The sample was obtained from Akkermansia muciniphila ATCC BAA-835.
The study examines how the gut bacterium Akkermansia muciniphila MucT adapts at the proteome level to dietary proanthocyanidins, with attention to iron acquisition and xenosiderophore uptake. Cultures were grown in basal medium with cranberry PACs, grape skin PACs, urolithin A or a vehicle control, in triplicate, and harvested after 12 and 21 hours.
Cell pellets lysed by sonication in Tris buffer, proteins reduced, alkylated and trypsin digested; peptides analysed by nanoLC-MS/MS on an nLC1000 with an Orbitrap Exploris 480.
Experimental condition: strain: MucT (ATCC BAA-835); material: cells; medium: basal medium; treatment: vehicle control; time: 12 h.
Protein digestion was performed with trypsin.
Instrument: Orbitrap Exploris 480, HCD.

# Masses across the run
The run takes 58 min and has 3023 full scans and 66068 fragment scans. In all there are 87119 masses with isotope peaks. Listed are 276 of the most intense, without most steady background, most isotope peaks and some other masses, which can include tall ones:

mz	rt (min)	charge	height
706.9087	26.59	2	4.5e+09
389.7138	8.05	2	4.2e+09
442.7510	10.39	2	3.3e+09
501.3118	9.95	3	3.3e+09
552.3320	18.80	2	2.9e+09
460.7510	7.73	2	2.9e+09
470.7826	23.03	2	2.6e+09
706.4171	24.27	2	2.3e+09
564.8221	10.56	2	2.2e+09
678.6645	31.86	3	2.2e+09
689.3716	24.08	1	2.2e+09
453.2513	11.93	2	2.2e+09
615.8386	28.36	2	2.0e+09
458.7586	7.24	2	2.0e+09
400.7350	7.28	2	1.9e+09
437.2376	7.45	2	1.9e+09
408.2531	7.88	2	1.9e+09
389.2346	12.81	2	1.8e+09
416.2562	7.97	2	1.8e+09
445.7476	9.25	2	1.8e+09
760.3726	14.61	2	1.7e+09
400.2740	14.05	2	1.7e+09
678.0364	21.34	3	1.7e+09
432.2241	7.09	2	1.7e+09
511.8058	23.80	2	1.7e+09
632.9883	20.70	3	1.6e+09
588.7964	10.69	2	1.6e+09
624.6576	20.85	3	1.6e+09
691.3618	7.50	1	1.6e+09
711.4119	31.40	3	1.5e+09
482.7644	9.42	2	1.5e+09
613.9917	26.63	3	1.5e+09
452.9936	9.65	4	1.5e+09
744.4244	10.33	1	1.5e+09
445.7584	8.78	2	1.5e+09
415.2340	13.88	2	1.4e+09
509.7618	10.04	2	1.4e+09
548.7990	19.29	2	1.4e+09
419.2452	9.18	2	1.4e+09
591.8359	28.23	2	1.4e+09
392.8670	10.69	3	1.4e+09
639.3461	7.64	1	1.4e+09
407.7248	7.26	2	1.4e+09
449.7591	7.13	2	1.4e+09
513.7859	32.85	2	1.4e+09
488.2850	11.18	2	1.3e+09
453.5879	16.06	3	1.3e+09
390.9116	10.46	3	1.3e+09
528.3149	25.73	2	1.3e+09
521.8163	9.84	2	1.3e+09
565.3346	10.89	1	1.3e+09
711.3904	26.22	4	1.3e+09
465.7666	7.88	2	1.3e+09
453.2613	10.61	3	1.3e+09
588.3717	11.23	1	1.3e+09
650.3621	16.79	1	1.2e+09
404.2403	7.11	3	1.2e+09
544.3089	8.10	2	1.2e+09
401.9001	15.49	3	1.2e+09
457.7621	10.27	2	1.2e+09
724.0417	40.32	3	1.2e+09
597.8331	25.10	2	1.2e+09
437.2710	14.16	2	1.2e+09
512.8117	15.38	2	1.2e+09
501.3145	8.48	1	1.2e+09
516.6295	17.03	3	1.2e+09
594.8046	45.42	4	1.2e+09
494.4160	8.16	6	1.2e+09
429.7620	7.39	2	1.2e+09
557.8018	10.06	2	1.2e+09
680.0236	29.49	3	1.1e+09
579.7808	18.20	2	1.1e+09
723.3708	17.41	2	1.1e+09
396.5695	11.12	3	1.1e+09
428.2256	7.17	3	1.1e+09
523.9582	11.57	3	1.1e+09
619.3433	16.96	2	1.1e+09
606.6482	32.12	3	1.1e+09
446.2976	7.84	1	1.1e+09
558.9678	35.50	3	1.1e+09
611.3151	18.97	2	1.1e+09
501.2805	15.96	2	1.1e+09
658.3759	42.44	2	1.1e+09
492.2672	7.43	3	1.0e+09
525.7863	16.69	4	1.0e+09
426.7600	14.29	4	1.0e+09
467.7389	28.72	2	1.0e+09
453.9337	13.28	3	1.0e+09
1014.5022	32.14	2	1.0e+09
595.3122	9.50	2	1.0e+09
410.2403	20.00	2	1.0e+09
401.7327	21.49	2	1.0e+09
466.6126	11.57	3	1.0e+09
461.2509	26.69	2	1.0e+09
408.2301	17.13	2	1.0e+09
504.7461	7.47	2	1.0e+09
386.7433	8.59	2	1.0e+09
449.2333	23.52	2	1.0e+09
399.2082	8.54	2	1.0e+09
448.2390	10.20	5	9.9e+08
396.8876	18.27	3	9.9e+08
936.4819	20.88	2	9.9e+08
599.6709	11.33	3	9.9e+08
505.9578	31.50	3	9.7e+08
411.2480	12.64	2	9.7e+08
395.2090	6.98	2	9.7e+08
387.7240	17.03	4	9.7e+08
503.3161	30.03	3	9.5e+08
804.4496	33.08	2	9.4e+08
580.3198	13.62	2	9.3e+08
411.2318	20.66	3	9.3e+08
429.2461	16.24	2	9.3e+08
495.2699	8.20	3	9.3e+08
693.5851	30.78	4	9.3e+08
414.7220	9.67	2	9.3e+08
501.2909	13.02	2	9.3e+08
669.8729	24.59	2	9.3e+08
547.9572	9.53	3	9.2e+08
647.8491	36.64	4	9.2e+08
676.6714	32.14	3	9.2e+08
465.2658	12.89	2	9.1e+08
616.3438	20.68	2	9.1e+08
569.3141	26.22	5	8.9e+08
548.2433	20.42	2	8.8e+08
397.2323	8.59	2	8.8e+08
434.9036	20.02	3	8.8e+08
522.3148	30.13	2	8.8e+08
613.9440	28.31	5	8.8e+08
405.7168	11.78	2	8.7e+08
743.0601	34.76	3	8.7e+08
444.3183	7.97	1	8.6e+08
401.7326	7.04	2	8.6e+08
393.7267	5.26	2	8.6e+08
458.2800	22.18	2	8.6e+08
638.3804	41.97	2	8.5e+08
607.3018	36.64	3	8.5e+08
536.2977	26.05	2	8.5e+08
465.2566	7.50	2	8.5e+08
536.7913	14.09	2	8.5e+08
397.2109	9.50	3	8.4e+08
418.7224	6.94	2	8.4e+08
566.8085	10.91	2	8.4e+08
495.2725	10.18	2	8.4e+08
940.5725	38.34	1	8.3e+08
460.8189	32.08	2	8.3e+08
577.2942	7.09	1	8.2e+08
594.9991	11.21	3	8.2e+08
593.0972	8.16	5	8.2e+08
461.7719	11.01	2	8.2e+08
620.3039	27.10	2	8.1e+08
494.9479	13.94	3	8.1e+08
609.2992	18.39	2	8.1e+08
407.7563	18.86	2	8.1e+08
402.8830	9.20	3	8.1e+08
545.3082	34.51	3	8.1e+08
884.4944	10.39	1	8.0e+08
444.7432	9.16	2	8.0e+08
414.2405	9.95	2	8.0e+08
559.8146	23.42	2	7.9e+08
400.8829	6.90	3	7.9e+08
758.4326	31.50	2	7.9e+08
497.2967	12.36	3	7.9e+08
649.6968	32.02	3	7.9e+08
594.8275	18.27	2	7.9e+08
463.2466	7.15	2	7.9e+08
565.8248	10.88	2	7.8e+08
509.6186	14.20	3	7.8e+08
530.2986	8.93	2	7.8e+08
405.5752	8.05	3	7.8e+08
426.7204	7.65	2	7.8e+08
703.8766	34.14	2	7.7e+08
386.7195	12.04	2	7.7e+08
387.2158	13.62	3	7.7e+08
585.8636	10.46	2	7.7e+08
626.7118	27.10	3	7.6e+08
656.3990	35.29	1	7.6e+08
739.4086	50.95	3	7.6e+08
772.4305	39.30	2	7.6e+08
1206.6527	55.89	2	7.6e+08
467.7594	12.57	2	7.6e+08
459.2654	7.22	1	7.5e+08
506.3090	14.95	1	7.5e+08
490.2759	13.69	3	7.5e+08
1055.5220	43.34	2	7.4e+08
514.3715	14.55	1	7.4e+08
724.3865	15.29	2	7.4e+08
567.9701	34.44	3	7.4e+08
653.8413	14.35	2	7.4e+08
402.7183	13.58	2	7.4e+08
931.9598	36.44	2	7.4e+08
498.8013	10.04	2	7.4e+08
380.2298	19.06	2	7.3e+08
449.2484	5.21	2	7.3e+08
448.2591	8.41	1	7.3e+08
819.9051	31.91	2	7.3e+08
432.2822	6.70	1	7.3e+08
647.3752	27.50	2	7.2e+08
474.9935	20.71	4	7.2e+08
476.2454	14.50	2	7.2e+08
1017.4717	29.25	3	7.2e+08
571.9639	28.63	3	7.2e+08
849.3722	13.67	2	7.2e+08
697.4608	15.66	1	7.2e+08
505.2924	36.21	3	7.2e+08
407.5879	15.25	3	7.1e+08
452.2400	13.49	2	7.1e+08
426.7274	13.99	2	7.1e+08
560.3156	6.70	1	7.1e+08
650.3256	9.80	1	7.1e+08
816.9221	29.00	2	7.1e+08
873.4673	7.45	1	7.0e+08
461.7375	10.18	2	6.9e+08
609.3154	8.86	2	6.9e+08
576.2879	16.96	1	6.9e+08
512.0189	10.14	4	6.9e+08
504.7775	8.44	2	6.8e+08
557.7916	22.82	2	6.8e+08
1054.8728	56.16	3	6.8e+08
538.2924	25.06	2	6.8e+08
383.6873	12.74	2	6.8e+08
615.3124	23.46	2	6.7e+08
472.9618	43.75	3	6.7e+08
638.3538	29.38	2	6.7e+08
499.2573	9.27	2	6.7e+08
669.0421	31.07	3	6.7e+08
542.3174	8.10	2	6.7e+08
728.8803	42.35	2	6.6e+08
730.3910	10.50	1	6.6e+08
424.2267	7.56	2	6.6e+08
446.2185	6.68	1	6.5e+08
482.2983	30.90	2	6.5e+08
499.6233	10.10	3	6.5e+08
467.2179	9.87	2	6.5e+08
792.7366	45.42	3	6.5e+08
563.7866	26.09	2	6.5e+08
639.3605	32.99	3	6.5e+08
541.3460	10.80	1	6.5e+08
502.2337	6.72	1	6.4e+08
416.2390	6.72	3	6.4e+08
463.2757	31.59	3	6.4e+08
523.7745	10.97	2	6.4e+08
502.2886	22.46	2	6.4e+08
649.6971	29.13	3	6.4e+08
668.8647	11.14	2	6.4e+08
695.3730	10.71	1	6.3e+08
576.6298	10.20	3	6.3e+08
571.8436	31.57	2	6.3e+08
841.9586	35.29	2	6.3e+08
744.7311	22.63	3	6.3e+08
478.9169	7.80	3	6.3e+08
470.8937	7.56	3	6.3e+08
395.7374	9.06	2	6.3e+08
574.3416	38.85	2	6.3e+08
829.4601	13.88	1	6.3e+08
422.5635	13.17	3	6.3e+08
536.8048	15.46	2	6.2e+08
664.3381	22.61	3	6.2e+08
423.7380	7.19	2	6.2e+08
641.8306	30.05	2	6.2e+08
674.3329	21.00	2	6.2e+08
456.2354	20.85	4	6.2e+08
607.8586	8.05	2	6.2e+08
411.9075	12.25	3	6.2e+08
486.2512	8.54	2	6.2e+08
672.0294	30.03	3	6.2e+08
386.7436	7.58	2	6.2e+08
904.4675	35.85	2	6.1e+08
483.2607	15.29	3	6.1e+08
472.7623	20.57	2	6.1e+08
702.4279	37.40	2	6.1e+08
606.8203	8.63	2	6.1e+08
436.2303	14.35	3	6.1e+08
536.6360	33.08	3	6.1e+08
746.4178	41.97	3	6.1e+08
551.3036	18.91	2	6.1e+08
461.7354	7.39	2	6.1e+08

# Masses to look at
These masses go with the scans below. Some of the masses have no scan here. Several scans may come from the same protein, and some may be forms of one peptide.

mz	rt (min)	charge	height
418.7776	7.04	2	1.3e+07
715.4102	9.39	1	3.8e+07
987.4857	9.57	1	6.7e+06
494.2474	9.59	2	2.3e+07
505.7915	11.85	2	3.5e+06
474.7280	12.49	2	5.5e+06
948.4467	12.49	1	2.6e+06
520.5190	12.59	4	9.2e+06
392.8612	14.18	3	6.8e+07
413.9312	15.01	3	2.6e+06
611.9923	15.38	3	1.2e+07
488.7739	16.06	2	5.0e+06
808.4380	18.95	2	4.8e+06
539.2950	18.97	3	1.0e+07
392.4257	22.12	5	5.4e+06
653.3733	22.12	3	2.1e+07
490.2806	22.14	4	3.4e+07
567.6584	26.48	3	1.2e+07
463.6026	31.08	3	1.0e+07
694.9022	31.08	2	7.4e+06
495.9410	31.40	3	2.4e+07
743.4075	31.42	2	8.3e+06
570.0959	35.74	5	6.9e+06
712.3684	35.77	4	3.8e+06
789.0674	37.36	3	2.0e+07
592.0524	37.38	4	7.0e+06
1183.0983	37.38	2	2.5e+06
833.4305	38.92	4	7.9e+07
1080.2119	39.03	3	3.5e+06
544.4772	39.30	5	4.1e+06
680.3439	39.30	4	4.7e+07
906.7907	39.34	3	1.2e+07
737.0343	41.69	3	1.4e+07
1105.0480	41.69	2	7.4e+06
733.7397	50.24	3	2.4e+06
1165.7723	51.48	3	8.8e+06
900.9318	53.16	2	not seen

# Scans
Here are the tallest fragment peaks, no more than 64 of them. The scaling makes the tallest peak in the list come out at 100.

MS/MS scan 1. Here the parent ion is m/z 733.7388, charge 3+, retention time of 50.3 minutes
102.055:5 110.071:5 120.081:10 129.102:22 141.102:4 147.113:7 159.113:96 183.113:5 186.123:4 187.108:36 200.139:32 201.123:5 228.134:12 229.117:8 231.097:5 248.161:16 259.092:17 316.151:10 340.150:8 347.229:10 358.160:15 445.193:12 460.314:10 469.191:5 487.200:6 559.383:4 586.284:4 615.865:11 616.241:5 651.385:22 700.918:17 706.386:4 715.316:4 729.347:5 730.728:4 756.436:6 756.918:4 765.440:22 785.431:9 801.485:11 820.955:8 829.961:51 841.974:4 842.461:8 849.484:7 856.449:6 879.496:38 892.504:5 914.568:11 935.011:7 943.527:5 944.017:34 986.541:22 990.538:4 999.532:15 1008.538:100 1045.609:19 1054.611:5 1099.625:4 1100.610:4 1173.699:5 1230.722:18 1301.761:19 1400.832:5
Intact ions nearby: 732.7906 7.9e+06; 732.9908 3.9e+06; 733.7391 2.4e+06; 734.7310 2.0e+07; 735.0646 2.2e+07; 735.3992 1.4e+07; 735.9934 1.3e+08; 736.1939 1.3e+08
Ions assigned:
mz,ion
147.113,y1
183.113,y3(2+)
849.484,y9
986.541,y10
1099.625,y11
756.918,y14(2+)
785.431,y15(2+)
841.974,y16(2+)
892.504,y17(2+)
228.134,b2
129.102,y1-H2O
201.123,y2-NH3
200.139,a2
110.071,Imm-H
120.081,Imm-F
Likeliest peptide: NLSTTLGWNLIHGGLLGSFAK 90%
Probably co-isolated: SVEEVEEVAGKMLNQVLVTK [z=3] - b2 187.108, y2 248.161, b3 316.151, y3 347.229, b4 445.193, y4 460.314, y5 559.383, y7 801.485, y8 914.568, y9 1045.609, y10 1173.699, y11 1230.722, y12 1301.761, y13 1400.832

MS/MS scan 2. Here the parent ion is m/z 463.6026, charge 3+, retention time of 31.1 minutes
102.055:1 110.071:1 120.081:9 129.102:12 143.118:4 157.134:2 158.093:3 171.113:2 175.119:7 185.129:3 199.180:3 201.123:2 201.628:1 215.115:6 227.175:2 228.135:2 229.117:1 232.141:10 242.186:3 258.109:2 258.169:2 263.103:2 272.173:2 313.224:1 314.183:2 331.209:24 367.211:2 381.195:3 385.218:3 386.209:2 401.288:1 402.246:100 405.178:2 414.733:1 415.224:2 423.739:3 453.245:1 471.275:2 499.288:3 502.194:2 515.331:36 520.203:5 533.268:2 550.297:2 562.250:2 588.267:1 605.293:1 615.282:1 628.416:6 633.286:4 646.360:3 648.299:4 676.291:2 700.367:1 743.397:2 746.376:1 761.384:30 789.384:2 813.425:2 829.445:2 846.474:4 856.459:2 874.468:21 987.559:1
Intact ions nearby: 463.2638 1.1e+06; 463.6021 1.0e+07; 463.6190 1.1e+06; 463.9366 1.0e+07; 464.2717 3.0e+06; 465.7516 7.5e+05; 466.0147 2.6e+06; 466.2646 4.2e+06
Ions assigned:
mz,ion
175.119,y1
232.141,y2
331.209,y3
402.246,y4
201.628,y4(2+)
515.331,y5
258.169,y5(2+)
628.416,y6
242.186,b2
313.224,b3
499.288,b5
646.360,b6
761.384,b7
381.195,b7(2+)
874.468,b8
987.559,b9
158.093,y1-NH3
215.115,y2-NH3
314.183,y3-NH3
385.218,y4-NH3
856.459,b8-H2O
846.474,a8
143.118,internal AV-CO
157.134,internal IA-CO
171.113,internal AV
185.129,internal IA
199.180,internal LI-CO
201.123,internal DL-CO
227.175,internal LI
228.135,internal AVG
229.117,internal DL
258.109,internal AGE
263.103,internal FD
405.178,internal AGEF
102.055,Imm-E
120.081,Imm-F
Likeliest peptide: LKAGEFDLIAVGR 95%

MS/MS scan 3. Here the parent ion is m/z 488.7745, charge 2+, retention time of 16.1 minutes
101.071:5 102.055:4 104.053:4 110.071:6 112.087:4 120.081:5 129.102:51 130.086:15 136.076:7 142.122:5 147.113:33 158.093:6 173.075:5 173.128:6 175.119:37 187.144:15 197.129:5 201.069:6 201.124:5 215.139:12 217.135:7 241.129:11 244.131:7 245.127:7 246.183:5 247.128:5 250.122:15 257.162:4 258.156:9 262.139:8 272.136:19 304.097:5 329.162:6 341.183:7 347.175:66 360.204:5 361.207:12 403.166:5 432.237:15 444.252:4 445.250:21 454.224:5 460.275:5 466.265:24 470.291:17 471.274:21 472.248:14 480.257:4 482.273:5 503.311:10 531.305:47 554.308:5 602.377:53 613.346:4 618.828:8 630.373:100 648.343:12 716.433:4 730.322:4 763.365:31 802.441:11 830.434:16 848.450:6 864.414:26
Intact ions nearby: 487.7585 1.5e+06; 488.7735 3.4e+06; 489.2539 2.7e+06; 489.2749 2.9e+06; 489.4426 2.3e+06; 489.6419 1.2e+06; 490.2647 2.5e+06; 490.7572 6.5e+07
Ions assigned:
mz,ion
147.113,y1
250.122,y2
347.175,y3
432.237,b3
531.305,b4
630.373,b5
830.434,b7
129.102,y1-H2O
130.086,y1-NH3
329.162,y3-H2O
613.346,b5-NH3
503.311,a4
602.377,a5
802.441,a7
480.257,precursor-NH3(2+)
101.071,Imm-Q
112.087,Imm-R-NH3
120.081,Imm-F
Likeliest peptide: RFQVVPCK 99%
Probably co-isolated: LTDGMVVDK [z=2] - b2 215.139, y2 262.139, y3 361.207, y4 460.275, y6 648.343, y7 763.365, y8 864.414

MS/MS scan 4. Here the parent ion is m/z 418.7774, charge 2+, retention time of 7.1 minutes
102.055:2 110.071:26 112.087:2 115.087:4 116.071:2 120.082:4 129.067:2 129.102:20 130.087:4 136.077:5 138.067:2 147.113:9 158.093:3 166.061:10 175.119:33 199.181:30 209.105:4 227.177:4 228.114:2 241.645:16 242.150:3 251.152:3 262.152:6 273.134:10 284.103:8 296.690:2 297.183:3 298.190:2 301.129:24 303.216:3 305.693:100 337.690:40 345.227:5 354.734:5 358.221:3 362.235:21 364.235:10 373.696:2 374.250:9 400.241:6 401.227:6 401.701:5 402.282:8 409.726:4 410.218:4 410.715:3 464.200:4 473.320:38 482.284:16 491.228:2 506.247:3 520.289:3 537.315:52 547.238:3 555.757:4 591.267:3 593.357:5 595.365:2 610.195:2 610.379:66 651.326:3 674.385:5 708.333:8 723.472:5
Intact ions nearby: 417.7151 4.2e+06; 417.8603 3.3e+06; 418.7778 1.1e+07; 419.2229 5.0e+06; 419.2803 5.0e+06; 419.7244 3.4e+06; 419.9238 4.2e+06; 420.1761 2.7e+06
Ions assigned:
mz,ion
147.113,y1
303.216,y2
402.282,y3
473.320,y4
610.379,y5
305.693,y5(2+)
723.472,y6
362.235,y6(2+)
227.177,b2
364.235,b3
129.102,y1-H2O
130.087,y1-NH3
593.357,y5-NH3
297.183,y5-NH3(2+)
199.181,a2
209.105,internal HA
251.152,internal IH
110.071,Imm-H
112.087,Imm-R-NH3
Likeliest peptide: IIHAVRK 99%

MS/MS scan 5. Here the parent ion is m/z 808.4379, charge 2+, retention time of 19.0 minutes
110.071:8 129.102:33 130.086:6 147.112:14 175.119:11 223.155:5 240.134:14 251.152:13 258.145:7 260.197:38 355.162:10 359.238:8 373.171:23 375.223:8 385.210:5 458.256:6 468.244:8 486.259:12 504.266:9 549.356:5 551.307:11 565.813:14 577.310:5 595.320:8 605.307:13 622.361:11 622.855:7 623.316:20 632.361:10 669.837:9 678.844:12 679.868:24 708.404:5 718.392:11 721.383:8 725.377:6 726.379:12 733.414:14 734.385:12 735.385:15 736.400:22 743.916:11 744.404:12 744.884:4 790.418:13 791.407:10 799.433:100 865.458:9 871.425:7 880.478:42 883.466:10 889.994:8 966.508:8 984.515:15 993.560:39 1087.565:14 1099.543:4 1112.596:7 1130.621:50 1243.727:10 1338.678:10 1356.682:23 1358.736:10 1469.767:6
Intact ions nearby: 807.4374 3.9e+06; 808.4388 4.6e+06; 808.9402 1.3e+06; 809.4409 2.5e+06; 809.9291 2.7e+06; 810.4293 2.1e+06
Ions assigned:
mz,ion
147.112,y1
260.197,y2
375.223,y3
504.266,y4
632.361,y5
733.414,y6
880.478,y7
993.560,y8
1130.621,y9
565.813,y9(2+)
622.361,y10(2+)
1358.736,y11
679.868,y11(2+)
743.916,y12(2+)
258.145,b2
373.171,b3
486.259,b4
623.316,b5
736.400,b6
883.466,b7
984.515,b8
1356.682,b11
678.844,b11(2+)
1469.767,b12
735.385,b12(2+)
129.102,y1-H2O
130.086,y1-NH3
240.134,b2-H2O
355.162,b3-H2O
468.244,b4-H2O
605.307,b5-H2O
718.392,b6-H2O
865.458,b7-H2O
966.508,b8-H2O
1338.678,b11-H2O
669.837,b11-H2O(2+)
726.379,b12-H2O(2+)
595.320,a5
708.404,a6
799.433,precursor-H2O(2+)
223.155,internal IH-CO
251.152,internal IH
110.071,Imm-H
Likeliest peptide: EKDIHLFTKEDLK 99%

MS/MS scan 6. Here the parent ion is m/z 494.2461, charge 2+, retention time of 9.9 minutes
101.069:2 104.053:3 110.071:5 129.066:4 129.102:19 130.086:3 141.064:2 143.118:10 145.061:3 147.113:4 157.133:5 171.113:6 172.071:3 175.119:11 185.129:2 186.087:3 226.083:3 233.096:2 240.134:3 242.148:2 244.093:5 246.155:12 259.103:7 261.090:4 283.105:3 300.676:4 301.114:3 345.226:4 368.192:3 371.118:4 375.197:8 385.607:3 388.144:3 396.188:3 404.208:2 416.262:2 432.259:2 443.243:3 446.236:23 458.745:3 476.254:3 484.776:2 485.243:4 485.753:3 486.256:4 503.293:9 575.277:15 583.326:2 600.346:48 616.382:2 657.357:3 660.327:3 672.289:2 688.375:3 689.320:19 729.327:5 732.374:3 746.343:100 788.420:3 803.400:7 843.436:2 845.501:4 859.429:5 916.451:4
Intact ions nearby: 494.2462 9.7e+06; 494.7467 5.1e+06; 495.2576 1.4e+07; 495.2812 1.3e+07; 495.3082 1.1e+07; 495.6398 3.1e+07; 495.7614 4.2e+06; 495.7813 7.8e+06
Ions assigned:
mz,ion
175.119,y1
246.155,y2
375.197,y3
446.236,y4
575.277,y5
689.320,y6
746.343,y7
859.429,y8
916.451,y9
129.066,b2
242.148,b3
672.289,y6-NH3
396.188,b5-NH3
101.069,a2
485.243,precursor-H2O(2+)
143.118,internal GI-CO
171.113,internal GI
172.071,internal GN
226.083,internal NE-H2O
244.093,internal NE
283.105,internal GNE-H2O
301.114,internal GNE
Likeliest peptide: AGIGNEAEAR 99%
Probably co-isolated: SGNEPSAGIR [z=2] - b2 145.061, b3 259.103, y3 345.226, b4 388.144, y4 416.262, y5 503.293, y6 600.346, y8 843.436

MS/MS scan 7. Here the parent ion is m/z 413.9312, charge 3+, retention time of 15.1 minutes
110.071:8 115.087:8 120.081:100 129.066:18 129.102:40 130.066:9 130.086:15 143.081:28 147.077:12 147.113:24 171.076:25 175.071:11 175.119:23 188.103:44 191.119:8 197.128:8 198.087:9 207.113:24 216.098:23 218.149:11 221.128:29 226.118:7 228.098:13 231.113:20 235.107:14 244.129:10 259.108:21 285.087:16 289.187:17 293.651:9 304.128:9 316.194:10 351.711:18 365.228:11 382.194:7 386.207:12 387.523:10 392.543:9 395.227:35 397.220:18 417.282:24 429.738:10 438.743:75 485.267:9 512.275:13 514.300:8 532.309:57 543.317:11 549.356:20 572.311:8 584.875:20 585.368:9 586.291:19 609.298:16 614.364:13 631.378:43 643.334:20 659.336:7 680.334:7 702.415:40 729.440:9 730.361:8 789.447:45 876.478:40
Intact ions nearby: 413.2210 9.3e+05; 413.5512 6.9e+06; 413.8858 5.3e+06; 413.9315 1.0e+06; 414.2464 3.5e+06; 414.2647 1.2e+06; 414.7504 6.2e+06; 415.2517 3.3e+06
Ions assigned: -
Likeliest peptide: none found

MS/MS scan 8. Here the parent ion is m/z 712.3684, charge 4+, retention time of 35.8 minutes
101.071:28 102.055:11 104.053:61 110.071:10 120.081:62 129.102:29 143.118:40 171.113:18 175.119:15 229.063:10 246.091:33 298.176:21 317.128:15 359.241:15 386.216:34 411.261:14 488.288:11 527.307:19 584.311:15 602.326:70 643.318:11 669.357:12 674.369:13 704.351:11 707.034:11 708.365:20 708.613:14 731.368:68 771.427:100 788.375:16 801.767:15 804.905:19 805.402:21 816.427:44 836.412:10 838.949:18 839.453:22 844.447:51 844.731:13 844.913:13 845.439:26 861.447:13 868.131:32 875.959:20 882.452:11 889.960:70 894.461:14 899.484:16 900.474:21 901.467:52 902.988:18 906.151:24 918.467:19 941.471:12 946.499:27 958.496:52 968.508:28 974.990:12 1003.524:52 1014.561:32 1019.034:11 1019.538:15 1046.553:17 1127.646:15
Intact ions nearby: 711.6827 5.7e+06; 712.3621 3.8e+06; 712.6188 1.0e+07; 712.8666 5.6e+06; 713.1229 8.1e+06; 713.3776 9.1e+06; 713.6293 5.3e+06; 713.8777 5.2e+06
Ions assigned:
mz,ion
527.307,y4
674.369,y5
771.427,y6
386.216,y6(2+)
899.484,y7
1046.553,y8
246.091,b2
317.128,b3
129.102,y1-H2O
882.452,y7-NH3
229.063,b2-NH3
101.071,Imm-Q
102.055,Imm-E
104.053,Imm-M
110.071,Imm-H
120.081,Imm-F
Likeliest peptide: MNAQDELKIRDMEILFQPFHSRK 90%

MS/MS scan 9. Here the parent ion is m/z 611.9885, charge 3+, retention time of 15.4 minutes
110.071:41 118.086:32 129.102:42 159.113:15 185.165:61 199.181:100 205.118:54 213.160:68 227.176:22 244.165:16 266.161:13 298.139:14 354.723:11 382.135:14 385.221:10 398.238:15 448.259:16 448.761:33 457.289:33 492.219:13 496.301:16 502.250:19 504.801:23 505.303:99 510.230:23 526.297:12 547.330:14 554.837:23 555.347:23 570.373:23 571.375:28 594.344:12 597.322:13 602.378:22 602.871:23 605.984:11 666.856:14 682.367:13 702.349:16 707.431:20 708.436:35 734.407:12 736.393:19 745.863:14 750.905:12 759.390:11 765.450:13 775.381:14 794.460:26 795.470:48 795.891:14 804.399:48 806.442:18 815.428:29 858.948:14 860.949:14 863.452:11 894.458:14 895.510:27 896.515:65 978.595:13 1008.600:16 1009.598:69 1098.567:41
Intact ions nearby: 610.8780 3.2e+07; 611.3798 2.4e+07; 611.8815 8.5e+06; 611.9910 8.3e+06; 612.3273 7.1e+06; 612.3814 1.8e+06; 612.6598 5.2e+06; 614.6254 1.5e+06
Ions assigned:
mz,ion
118.086,y1
205.118,y2
502.250,y5
759.390,y7
1098.567,y10
682.367,y12(2+)
804.399,y14(2+)
860.949,y15(2+)
227.176,b2
736.393,b6
666.856,b11(2+)
750.905,b13(2+)
815.428,b14(2+)
858.948,b15(2+)
795.891,y14-NH3(2+)
199.181,a2
605.984,precursor-H2O(3+)
298.139,internal EPA
382.135,internal EDH
510.230,internal EDHK
597.322,internal PLEKE
110.071,Imm-H
Likeliest peptide: LIEDHKPLEKEPAESV 90%
Probably co-isolated: LVLTSHLGRPK [z=2] - b2 213.160, y2 244.165, y4 457.289, y5 570.373, y6 707.431, y7 794.460, y8 895.510, y9 1008.600

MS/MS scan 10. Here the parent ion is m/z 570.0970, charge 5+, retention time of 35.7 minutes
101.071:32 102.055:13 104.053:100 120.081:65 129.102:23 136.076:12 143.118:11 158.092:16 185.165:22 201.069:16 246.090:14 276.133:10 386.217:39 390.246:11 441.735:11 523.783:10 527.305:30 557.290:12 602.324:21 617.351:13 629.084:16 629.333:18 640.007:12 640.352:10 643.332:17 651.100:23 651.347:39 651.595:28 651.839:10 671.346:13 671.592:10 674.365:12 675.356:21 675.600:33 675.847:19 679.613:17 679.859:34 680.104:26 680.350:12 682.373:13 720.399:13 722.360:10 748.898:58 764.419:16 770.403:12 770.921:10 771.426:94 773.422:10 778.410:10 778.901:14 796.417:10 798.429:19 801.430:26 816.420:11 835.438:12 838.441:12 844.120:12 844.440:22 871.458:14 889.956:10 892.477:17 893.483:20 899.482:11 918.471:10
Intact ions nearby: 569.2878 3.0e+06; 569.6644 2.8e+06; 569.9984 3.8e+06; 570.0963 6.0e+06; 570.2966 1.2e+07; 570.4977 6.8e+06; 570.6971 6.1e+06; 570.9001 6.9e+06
Same neutral mass as scan 8, in a different charge state and at about the same time. The peaks in common include scan 8's b2, y4, y5, y6, y6(2+) and y7.
Ions assigned:
mz,ion
390.246,y3
527.305,y4
674.365,y5
771.426,y6
386.217,y6(2+)
899.482,y7
523.783,y8(2+)
682.373,y16(3+)
801.430,y19(3+)
844.120,y20(3+)
246.090,b2
129.102,y1-H2O
441.735,y7-NH3(2+)
101.071,Imm-Q
102.055,Imm-E
104.053,Imm-M
120.081,Imm-F
Likeliest peptide: MNAQDELKIRDMEILFQPFHSRK 90%

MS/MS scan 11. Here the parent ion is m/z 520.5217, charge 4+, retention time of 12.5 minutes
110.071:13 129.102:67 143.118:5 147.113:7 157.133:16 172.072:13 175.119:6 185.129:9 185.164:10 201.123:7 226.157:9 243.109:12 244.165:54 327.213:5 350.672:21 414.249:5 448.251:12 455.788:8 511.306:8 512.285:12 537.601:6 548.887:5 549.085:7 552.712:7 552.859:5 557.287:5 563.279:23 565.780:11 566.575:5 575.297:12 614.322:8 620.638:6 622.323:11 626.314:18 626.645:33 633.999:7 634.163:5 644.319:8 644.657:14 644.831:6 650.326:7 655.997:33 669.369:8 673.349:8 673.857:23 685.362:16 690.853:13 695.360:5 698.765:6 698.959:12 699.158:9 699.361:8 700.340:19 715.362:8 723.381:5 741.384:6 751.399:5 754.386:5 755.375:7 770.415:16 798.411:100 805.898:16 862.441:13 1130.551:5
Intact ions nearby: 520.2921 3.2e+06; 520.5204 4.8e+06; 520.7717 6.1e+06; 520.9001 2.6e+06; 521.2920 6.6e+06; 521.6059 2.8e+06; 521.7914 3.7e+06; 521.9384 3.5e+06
Ions assigned: -
Likeliest peptide: no confident match

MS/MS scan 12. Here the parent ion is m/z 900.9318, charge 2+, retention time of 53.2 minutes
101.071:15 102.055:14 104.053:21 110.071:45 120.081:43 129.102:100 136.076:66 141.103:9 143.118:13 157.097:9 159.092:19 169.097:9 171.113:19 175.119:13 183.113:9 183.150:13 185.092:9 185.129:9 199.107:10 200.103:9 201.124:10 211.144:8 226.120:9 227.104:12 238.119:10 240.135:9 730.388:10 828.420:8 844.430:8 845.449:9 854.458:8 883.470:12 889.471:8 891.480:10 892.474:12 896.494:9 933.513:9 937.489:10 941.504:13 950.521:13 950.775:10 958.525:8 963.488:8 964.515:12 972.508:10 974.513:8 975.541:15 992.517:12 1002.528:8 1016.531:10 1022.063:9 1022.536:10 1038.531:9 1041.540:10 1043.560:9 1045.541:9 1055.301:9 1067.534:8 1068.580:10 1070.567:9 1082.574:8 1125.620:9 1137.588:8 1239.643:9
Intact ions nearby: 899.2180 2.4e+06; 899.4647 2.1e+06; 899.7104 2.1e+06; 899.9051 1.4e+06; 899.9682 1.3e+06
Ions assigned: -
Likeliest peptide: unidentified

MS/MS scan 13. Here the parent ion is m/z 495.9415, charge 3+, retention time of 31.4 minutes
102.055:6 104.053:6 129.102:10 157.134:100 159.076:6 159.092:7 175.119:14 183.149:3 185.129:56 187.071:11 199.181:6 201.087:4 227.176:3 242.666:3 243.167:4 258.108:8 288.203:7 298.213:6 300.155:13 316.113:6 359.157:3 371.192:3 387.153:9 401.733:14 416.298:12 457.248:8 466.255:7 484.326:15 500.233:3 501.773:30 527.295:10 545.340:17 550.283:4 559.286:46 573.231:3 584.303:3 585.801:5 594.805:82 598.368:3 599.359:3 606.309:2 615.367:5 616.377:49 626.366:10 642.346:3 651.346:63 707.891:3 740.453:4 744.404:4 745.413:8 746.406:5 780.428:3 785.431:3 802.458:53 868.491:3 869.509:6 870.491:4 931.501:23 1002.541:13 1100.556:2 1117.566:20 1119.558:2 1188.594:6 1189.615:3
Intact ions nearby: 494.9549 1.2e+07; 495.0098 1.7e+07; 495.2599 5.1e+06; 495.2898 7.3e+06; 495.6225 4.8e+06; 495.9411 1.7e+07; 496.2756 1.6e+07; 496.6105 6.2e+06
Ions assigned:
mz,ion
175.119,y1
288.203,y2
416.298,y3
545.340,y4
616.377,y5
802.458,y6
401.733,y6(2+)
931.501,y7
466.255,y7(2+)
1002.541,y8
501.773,y8(2+)
1117.566,y9
559.286,y9(2+)
1188.594,y10
594.805,y10(2+)
651.346,y11(2+)
707.891,y12(2+)
185.129,b2
298.213,b3
598.368,y5-H2O
785.431,y6-NH3
457.248,y7-H2O(2+)
550.283,y9-H2O(2+)
585.801,y10-H2O(2+)
642.346,y11-H2O(2+)
157.134,a2
159.076,internal AD-CO
187.071,internal AD
199.181,internal LL-CO
201.087,internal AE
227.176,internal LL
258.108,internal ADA
300.155,internal LAD
316.113,internal DAE
371.192,internal LADA
387.153,internal ADAE
102.055,Imm-E
159.092,Imm-W
Likeliest peptide: ALLADAEWAEKIR 99%
Probably co-isolated: RLGAEVLEMPVIR [z=3] - y4 484.326, b5 527.295, y5 615.367, b6 626.366, y6 744.404, b8 868.491

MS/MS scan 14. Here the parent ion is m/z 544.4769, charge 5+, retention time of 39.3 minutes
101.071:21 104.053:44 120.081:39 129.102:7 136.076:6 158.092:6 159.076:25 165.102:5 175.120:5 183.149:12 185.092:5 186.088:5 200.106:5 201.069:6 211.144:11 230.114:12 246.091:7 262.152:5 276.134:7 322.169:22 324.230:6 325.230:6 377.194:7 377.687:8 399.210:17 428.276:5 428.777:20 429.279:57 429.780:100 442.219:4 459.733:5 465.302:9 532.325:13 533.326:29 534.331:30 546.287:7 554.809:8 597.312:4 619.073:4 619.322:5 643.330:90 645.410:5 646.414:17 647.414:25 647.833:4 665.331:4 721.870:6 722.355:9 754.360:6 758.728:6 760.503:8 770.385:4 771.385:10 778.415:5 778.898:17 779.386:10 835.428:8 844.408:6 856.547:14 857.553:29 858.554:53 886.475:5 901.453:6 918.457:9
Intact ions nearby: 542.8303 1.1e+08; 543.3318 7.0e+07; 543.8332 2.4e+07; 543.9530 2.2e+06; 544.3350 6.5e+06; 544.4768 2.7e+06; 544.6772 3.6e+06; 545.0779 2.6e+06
Against scan 8, this peptide measures about 128.10 Da lighter. The peaks in common include that scan's b2. Shifted by that mass, divided by the ion's charge: scan 8's y4 to 399.210 (y3 here), y6 to 643.330 (y5 here), y6(2+) to 322.169 (y5(2+) here), y7 to 771.385 (y6 here), y8 to 918.457 (y7 here).
Ions assigned:
mz,ion
175.120,y1
262.152,y2
399.210,y3
200.106,y3(2+)
643.330,y5
322.169,y5(2+)
771.385,y6
918.457,y7
459.733,y7(2+)
758.728,y18(3+)
246.091,b2
844.408,b14(2+)
158.092,y1-NH3
754.360,y6-NH3
377.194,y6-H2O(2+)
377.687,y6-NH3(2+)
101.071,Imm-Q
104.053,Imm-M
120.081,Imm-F
Likeliest peptide: MNAQDELKIRDMEILFQPFHSR 90%

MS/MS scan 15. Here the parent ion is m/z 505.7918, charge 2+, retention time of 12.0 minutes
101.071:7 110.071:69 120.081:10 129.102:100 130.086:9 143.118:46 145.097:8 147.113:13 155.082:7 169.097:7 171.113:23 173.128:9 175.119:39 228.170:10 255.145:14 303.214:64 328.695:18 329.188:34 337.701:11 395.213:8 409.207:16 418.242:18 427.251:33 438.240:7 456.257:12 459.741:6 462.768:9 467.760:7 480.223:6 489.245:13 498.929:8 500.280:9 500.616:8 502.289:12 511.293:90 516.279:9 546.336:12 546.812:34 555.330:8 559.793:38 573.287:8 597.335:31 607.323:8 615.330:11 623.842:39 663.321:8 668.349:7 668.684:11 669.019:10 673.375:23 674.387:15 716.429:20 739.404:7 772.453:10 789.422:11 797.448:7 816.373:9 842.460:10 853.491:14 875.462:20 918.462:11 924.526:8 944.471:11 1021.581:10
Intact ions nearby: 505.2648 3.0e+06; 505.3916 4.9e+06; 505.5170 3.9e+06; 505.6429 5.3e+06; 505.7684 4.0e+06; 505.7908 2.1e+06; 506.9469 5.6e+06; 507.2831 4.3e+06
Ions assigned:
mz,ion
175.119,y1
797.448,y7
456.257,b4
555.330,b5
739.404,b7
255.145,y2-NH3
438.240,b4-H2O
Likeliest peptide: GRELVPSPR 90%
Probably co-isolated: GLVKSLEDQKDKR [z=3] - b2 171.113, y2 303.214, y3 418.242, y4 546.336, y6 789.422, b8 842.460, y7 918.462

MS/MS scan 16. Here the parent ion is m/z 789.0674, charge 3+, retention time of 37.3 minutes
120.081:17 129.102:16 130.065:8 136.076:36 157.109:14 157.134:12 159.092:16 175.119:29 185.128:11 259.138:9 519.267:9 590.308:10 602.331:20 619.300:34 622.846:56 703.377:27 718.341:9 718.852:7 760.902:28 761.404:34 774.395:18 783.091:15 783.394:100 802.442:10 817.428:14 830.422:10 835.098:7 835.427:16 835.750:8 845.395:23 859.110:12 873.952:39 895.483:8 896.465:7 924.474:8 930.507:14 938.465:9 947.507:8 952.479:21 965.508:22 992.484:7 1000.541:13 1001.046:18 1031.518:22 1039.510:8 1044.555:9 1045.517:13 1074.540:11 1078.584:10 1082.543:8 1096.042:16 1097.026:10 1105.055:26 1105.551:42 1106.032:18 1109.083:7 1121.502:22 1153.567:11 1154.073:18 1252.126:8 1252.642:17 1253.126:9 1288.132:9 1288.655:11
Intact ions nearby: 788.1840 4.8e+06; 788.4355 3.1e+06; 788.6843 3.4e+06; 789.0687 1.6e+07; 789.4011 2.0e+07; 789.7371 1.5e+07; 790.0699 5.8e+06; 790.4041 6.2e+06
Ions assigned:
mz,ion
175.119,y1
519.267,y4
590.308,y5
817.428,y7
930.507,y8
622.846,y11(2+)
760.902,y13(2+)
873.952,y15(2+)
938.465,y16(2+)
1031.518,y17(2+)
1105.055,y18(2+)
619.300,b4
845.395,b6
1121.502,b8
718.341,b11(2+)
952.479,b16(2+)
1045.517,b17(2+)
1096.042,b18(2+)
157.109,y1-H2O
259.138,y2-NH3
783.394,precursor-NH3(3+)
157.134,internal LA-CO
185.128,internal LA
120.081,Imm-F
159.092,Imm-W
761.404,y13(2+) M+1
1105.551,y18(2+) M+1
Likeliest peptide: RFWEPEFEGTRLNLAGWTR 99%

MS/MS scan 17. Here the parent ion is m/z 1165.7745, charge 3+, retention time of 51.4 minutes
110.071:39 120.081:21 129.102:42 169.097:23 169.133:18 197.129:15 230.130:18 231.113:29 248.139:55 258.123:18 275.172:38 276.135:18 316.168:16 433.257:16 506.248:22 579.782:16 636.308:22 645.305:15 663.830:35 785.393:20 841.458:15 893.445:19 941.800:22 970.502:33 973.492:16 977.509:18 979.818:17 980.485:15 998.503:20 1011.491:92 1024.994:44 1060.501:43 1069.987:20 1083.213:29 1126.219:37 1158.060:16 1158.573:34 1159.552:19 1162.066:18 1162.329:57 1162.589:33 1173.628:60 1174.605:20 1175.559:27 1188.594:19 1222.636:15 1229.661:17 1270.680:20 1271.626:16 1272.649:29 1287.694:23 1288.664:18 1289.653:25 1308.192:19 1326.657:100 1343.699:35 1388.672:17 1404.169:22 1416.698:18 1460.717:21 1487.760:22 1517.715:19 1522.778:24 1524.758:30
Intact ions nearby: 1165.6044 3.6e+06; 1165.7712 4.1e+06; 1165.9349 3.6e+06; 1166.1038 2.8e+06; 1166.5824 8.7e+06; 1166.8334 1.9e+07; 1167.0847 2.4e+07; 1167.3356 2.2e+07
Ions assigned: -
Likeliest peptide: unknown

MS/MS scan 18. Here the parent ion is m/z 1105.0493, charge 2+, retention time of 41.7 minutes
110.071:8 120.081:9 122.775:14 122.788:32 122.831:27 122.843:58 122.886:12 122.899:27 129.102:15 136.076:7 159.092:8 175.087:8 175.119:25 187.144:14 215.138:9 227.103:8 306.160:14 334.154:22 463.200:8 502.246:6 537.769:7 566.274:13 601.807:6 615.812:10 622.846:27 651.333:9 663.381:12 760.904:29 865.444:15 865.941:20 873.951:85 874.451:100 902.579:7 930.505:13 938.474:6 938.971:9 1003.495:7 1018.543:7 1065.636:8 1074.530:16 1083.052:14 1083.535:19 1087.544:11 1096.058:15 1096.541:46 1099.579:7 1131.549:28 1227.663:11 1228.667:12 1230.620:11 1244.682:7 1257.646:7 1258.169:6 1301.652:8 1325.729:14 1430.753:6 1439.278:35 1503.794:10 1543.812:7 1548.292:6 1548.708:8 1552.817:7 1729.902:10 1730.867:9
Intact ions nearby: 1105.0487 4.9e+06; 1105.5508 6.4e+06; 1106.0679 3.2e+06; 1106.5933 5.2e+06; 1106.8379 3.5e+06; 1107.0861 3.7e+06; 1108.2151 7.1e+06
Relative to scan 16, this peptide measures about 156.10 Da lighter. The peaks in common include scan 16's y1, y8, y11(2+), y13(2+), y15(2+) and y16(2+). Shifted by that mass: that scan's b4 to 463.200 (b3 here).
Ions assigned:
mz,ion
175.119,y1
930.505,y8
1244.682,y11
622.846,y11(2+)
760.904,y13(2+)
873.951,y15(2+)
938.474,y16(2+)
334.154,b2
463.200,b3
502.246,y4-NH3
1227.663,y11-NH3
865.444,y15-NH3(2+)
306.160,a2
1096.541,precursor-NH3(2+)
120.081,Imm-F
159.092,Imm-W
865.941,y15-NH3(2+) M+1
874.451,y15(2+) M+1
938.971,y16(2+) M+1
1228.667,y11-NH3 M+1
Likeliest peptide: FWEPEFEGTRLNLAGWTR 90%

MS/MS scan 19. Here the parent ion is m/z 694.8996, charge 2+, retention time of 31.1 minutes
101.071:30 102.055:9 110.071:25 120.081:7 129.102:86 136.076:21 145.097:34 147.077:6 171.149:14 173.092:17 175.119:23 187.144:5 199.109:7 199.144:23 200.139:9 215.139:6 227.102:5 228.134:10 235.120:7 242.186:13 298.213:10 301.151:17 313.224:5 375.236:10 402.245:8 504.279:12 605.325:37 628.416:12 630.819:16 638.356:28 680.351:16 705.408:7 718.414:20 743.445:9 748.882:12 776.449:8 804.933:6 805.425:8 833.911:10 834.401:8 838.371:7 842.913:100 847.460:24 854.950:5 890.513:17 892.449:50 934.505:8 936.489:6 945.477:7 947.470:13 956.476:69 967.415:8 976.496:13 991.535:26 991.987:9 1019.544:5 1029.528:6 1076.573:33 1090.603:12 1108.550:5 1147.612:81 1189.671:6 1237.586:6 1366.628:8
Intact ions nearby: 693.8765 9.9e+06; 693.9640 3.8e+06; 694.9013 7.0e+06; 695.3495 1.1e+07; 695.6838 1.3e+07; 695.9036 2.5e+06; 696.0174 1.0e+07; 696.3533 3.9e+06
Same neutral mass as scan 2, in a different charge state and at about the same time. Recurring here: that scan's b2, b3, y1, y4 and y6.
Ions assigned:
mz,ion
175.119,y1
402.245,y4
628.416,y6
743.445,y7
890.513,y8
1019.544,y9
1076.573,y10
1147.612,y11
638.356,y12(2+)
242.186,b2
313.224,b3
228.134,internal AVG
298.213,internal LIA
102.055,Imm-E
120.081,Imm-F
Likeliest peptide: LKAGEFDLIAVGR 99%
Probably co-isolated: TAQVPREYYEELTETVR [z=3] - b2 173.092, b3 301.151, y3 375.236, y4 504.279, y5 605.325, y6 718.414, b8 945.477, y8 976.496, b10 1237.586, b11 1366.628

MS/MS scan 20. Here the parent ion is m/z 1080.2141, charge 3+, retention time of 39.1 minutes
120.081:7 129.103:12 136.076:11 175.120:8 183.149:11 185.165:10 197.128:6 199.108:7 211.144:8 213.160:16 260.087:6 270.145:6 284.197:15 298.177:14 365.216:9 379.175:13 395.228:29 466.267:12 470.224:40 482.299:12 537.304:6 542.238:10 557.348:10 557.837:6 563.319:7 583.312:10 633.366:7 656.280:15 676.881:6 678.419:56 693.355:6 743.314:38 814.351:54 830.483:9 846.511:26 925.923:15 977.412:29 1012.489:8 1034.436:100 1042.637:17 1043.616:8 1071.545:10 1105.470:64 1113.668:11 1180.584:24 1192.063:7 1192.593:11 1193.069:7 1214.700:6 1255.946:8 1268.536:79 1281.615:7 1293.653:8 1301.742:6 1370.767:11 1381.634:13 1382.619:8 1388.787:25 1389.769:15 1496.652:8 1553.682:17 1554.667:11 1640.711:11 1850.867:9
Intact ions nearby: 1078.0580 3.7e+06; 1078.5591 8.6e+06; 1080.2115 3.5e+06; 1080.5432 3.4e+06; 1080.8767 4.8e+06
Ions assigned:
mz,ion
175.120,y1
379.175,y3
542.238,y4
656.280,y5
743.314,y6
814.351,y7
977.412,y8
1034.436,y9
1105.470,y10
1268.536,y11
1381.634,y12
1496.652,y13
1553.682,y14
1640.711,y15
1850.867,y17
925.923,y17(2+)
213.160,b2
284.197,b3
482.299,b5
678.419,b7
846.511,b9
1042.637,b11
1113.668,b12
1214.700,b13
1301.742,b14
1388.787,b15
1370.767,b15-H2O
185.165,a2
183.149,internal PL-CO
197.128,internal PV
199.108,internal PT
211.144,internal PL
260.087,internal SGD
270.145,internal APT
298.177,internal TPV
365.216,internal PVPA
395.228,internal PTPV
470.224,internal PLSGD
537.304,internal PAPVAT
563.319,internal PTPVPA
583.312,internal PLSGDI
136.076,Imm-Y
Likeliest peptide: IVAPTPVPAPVATSSPLSGDIYAGYASNYTCR 99%

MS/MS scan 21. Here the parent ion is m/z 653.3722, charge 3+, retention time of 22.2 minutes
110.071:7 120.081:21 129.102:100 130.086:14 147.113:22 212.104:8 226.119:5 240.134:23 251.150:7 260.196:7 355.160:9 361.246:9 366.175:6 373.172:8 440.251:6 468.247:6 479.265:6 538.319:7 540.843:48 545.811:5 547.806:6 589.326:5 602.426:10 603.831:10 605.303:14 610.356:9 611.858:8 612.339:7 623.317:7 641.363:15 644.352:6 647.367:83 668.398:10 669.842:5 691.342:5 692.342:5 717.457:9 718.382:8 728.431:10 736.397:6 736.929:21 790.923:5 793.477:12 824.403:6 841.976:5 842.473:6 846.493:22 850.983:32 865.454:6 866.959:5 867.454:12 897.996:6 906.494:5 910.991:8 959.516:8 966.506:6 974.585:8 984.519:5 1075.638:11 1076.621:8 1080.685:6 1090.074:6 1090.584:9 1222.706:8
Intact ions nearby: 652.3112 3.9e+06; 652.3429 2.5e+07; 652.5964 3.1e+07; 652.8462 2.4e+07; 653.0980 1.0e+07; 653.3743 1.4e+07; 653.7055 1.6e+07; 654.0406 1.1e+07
Relative to scan 5, the neutral mass is about 342.23 Da heavier. The peaks in common include that scan's b3, b5, b6, b8, y1 and y2. Shifted by that mass, divided by the ion's charge: scan 5's b12(2+) to 906.494 (b15(2+) here), y3 to 717.457 (y6 here), y4 to 846.493 (y7 here), y5 to 974.585 (y8 here), y6 to 1075.638 (y9 here).
Ions assigned:
mz,ion
147.113,y1
260.196,y2
361.246,y3
602.426,y5
717.457,y6
846.493,y7
974.585,y8
1075.638,y9
538.319,y9(2+)
1222.706,y10
611.858,y10(2+)
668.398,y11(2+)
736.929,y12(2+)
793.477,y13(2+)
850.983,y14(2+)
610.356,y15(3+)
373.172,b3
623.317,b5
736.397,b6
984.519,b8
906.494,b15(2+)
129.102,y1-H2O
130.086,y1-NH3
841.976,y14-H2O(2+)
842.473,y14-NH3(2+)
240.134,b2-H2O
355.160,b3-H2O
468.247,b4-H2O
605.303,b5-H2O
718.382,b6-H2O
865.454,b7-H2O
966.506,b8-H2O
547.806,b9-H2O(2+)
669.842,b11-H2O(2+)
790.923,b13-NH3(2+)
897.996,b15-NH3(2+)
647.367,precursor-H2O(3+)
251.150,internal IH
366.175,internal DIH
479.265,internal DIHL
110.071,Imm-H
120.081,Imm-F
Likeliest peptide: EKDIHLFTKEDLKTLK 99%

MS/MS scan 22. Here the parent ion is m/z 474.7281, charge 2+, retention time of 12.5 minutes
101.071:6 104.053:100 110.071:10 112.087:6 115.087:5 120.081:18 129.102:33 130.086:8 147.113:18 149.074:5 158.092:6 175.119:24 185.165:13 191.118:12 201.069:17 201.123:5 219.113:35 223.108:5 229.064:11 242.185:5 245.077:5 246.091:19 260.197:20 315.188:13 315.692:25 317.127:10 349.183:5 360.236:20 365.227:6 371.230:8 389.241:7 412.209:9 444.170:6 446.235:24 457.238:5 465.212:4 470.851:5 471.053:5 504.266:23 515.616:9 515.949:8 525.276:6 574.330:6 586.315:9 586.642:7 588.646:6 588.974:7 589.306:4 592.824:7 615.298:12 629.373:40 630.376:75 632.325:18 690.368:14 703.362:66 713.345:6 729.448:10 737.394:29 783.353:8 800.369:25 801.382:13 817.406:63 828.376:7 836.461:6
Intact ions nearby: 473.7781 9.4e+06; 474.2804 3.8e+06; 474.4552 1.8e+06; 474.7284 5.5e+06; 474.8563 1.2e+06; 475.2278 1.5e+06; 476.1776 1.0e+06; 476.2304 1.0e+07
Ions assigned:
mz,ion
147.113,y1
260.197,y2
389.241,y3
504.266,y4
632.325,y5
703.362,y6
817.406,y7
246.091,b2
317.127,b3
129.102,y1-H2O
130.086,y1-NH3
242.185,y2-H2O
371.230,y3-H2O
615.298,y5-NH3
229.064,b2-NH3
245.077,internal DE
444.170,internal AQDE
101.071,Imm-Q
104.053,Imm-M
Likeliest peptide: MNAQDELK 99%

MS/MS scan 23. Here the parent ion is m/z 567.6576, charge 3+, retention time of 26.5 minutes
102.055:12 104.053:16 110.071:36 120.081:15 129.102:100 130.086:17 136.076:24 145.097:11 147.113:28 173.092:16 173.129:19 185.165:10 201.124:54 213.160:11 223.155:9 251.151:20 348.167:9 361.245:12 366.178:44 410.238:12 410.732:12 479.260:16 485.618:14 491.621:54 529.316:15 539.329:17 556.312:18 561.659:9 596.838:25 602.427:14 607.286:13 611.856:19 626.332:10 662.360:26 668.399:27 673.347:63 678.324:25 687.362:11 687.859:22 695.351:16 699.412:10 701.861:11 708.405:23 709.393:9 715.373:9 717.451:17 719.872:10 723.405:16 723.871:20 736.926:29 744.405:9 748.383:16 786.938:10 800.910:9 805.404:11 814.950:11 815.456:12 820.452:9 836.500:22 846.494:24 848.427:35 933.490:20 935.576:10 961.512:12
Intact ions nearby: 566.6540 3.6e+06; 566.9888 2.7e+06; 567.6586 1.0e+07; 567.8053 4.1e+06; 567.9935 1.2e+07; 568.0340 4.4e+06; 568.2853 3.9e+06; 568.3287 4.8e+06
Compared with scan 21, this peptide measures about 257.14 Da lighter. Shared peaks include scan 21's y1, y3, y5, y6, y7, y10(2+), y11(2+) and y12(2+). Moved by the same mass: scan 21's b5 to 366.178 (b3 here), b6 to 479.260 (b4 here).
Ions assigned:
mz,ion
147.113,y1
361.245,y3
602.427,y5
717.451,y6
846.494,y7
611.856,y10(2+)
668.399,y11(2+)
736.926,y12(2+)
491.621,y12(3+)
366.178,b3
479.260,b4
626.332,b5
129.102,y1-H2O
130.086,y1-NH3
529.316,y9-H2O(2+)
348.167,b3-H2O
201.124,a2
561.659,precursor-H2O(3+)
102.055,Imm-E
110.071,Imm-H
120.081,Imm-F
Likeliest peptide: DIHLFTKEDLKTLK 99%
Probably co-isolated: TALGLAAETMR [z=2] - b2 173.092, y5 607.286, y6 678.324, y8 848.427, y9 961.512

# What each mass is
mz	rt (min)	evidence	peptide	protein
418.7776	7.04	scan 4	IIHAVRK	12-oxophytodienoate reductase (A0AAP8NK70)
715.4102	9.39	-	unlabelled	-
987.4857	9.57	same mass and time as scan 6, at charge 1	AGIGNEAEAR	Uncharacterized protein (B2UR78)
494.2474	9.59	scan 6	AGIGNEAEAR	Uncharacterized protein (B2UR78)
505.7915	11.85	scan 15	GRELVPSPR	Cytochrome c domain-containing protein (B2UN79)
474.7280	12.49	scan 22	MNAQDELK	12-oxophytodienoate reductase (A0AAP8NK70)
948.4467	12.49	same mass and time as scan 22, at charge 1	MNAQDELK	12-oxophytodienoate reductase (A0AAP8NK70)
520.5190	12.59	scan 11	unlabelled	-
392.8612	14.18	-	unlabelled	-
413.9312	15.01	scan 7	unlabelled	-
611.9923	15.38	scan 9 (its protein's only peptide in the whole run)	LIEDHKPLEKEPAESV	Uncharacterized protein (B2UQJ8) (rests on one peptide)
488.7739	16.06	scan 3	RFQVVPCK	Uncharacterized protein (B2UR78)
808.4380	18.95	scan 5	EKDIHLFTKEDLK	12-oxophytodienoate reductase (A0AAP8NK70)
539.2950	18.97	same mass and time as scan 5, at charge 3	EKDIHLFTKEDLK	12-oxophytodienoate reductase (A0AAP8NK70)
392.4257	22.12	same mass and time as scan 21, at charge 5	EKDIHLFTKEDLKTLK	12-oxophytodienoate reductase (A0AAP8NK70)
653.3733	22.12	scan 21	EKDIHLFTKEDLKTLK	12-oxophytodienoate reductase (A0AAP8NK70)
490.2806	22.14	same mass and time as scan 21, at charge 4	EKDIHLFTKEDLKTLK	12-oxophytodienoate reductase (A0AAP8NK70)
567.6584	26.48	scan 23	DIHLFTKEDLKTLK	12-oxophytodienoate reductase (A0AAP8NK70)
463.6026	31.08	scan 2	LKAGEFDLIAVGR	12-oxophytodienoate reductase (A0AAP8NK70)
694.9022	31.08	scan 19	LKAGEFDLIAVGR	12-oxophytodienoate reductase (A0AAP8NK70)
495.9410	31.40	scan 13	ALLADAEWAEKIR	12-oxophytodienoate reductase (A0AAP8NK70)
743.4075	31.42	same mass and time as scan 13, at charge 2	ALLADAEWAEKIR	12-oxophytodienoate reductase (A0AAP8NK70)
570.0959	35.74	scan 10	MNAQDELKIRDMEILFQPFHSRK	12-oxophytodienoate reductase (A0AAP8NK70)
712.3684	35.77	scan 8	MNAQDELKIRDMEILFQPFHSRK	12-oxophytodienoate reductase (A0AAP8NK70)
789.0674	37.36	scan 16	RFWEPEFEGTRLNLAGWTR	a variant or close relative of 12-oxophytodienoate reductase (A0AAP8NK70)
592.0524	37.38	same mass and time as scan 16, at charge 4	RFWEPEFEGTRLNLAGWTR	a variant or close relative of 12-oxophytodienoate reductase (A0AAP8NK70)
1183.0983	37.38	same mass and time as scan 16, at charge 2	RFWEPEFEGTRLNLAGWTR	a variant or close relative of 12-oxophytodienoate reductase (A0AAP8NK70)
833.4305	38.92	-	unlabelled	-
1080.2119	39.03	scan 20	IVAPTPVPAPVATSSPLSGDIYAGYASNYTCR	Uncharacterized protein (B2UNG1)
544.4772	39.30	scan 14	MNAQDELKIRDMEILFQPFHSR	12-oxophytodienoate reductase (A0AAP8NK70)
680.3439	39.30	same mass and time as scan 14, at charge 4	MNAQDELKIRDMEILFQPFHSR	12-oxophytodienoate reductase (A0AAP8NK70)
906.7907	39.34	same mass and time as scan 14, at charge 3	MNAQDELKIRDMEILFQPFHSR	12-oxophytodienoate reductase (A0AAP8NK70)
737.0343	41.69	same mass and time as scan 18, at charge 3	FWEPEFEGTRLNLAGWTR	a variant or close relative of 12-oxophytodienoate reductase (A0AAP8NK70)
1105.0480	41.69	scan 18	FWEPEFEGTRLNLAGWTR	a variant or close relative of 12-oxophytodienoate reductase (A0AAP8NK70)
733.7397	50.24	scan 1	NLSTTLGWNLIHGGLLGSFAK	Uncharacterized protein (B2UNG1)
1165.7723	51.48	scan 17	unlabelled	-
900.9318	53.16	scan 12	unlabelled	-

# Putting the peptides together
- Scans 1 and 20: 2 peptides of Uncharacterized protein (Amuc_0435, B2UNG1). These scans cover residues 28-59 and 132-152 of its 294 residues.
- Scans 2, 4, 5, 8, 10, 13, 14, 16, 18, 19, 21, 22 and 23: 11 peptides of 12-oxophytodienoate reductase (CXU09_09265, A0AAP8NK70) or of its close relatives.
- Scans 3 and 6: 2 peptides of Uncharacterized protein (Amuc_1137, B2UR78). These scans cover residues 326-335 and 369-376 of its 396 residues.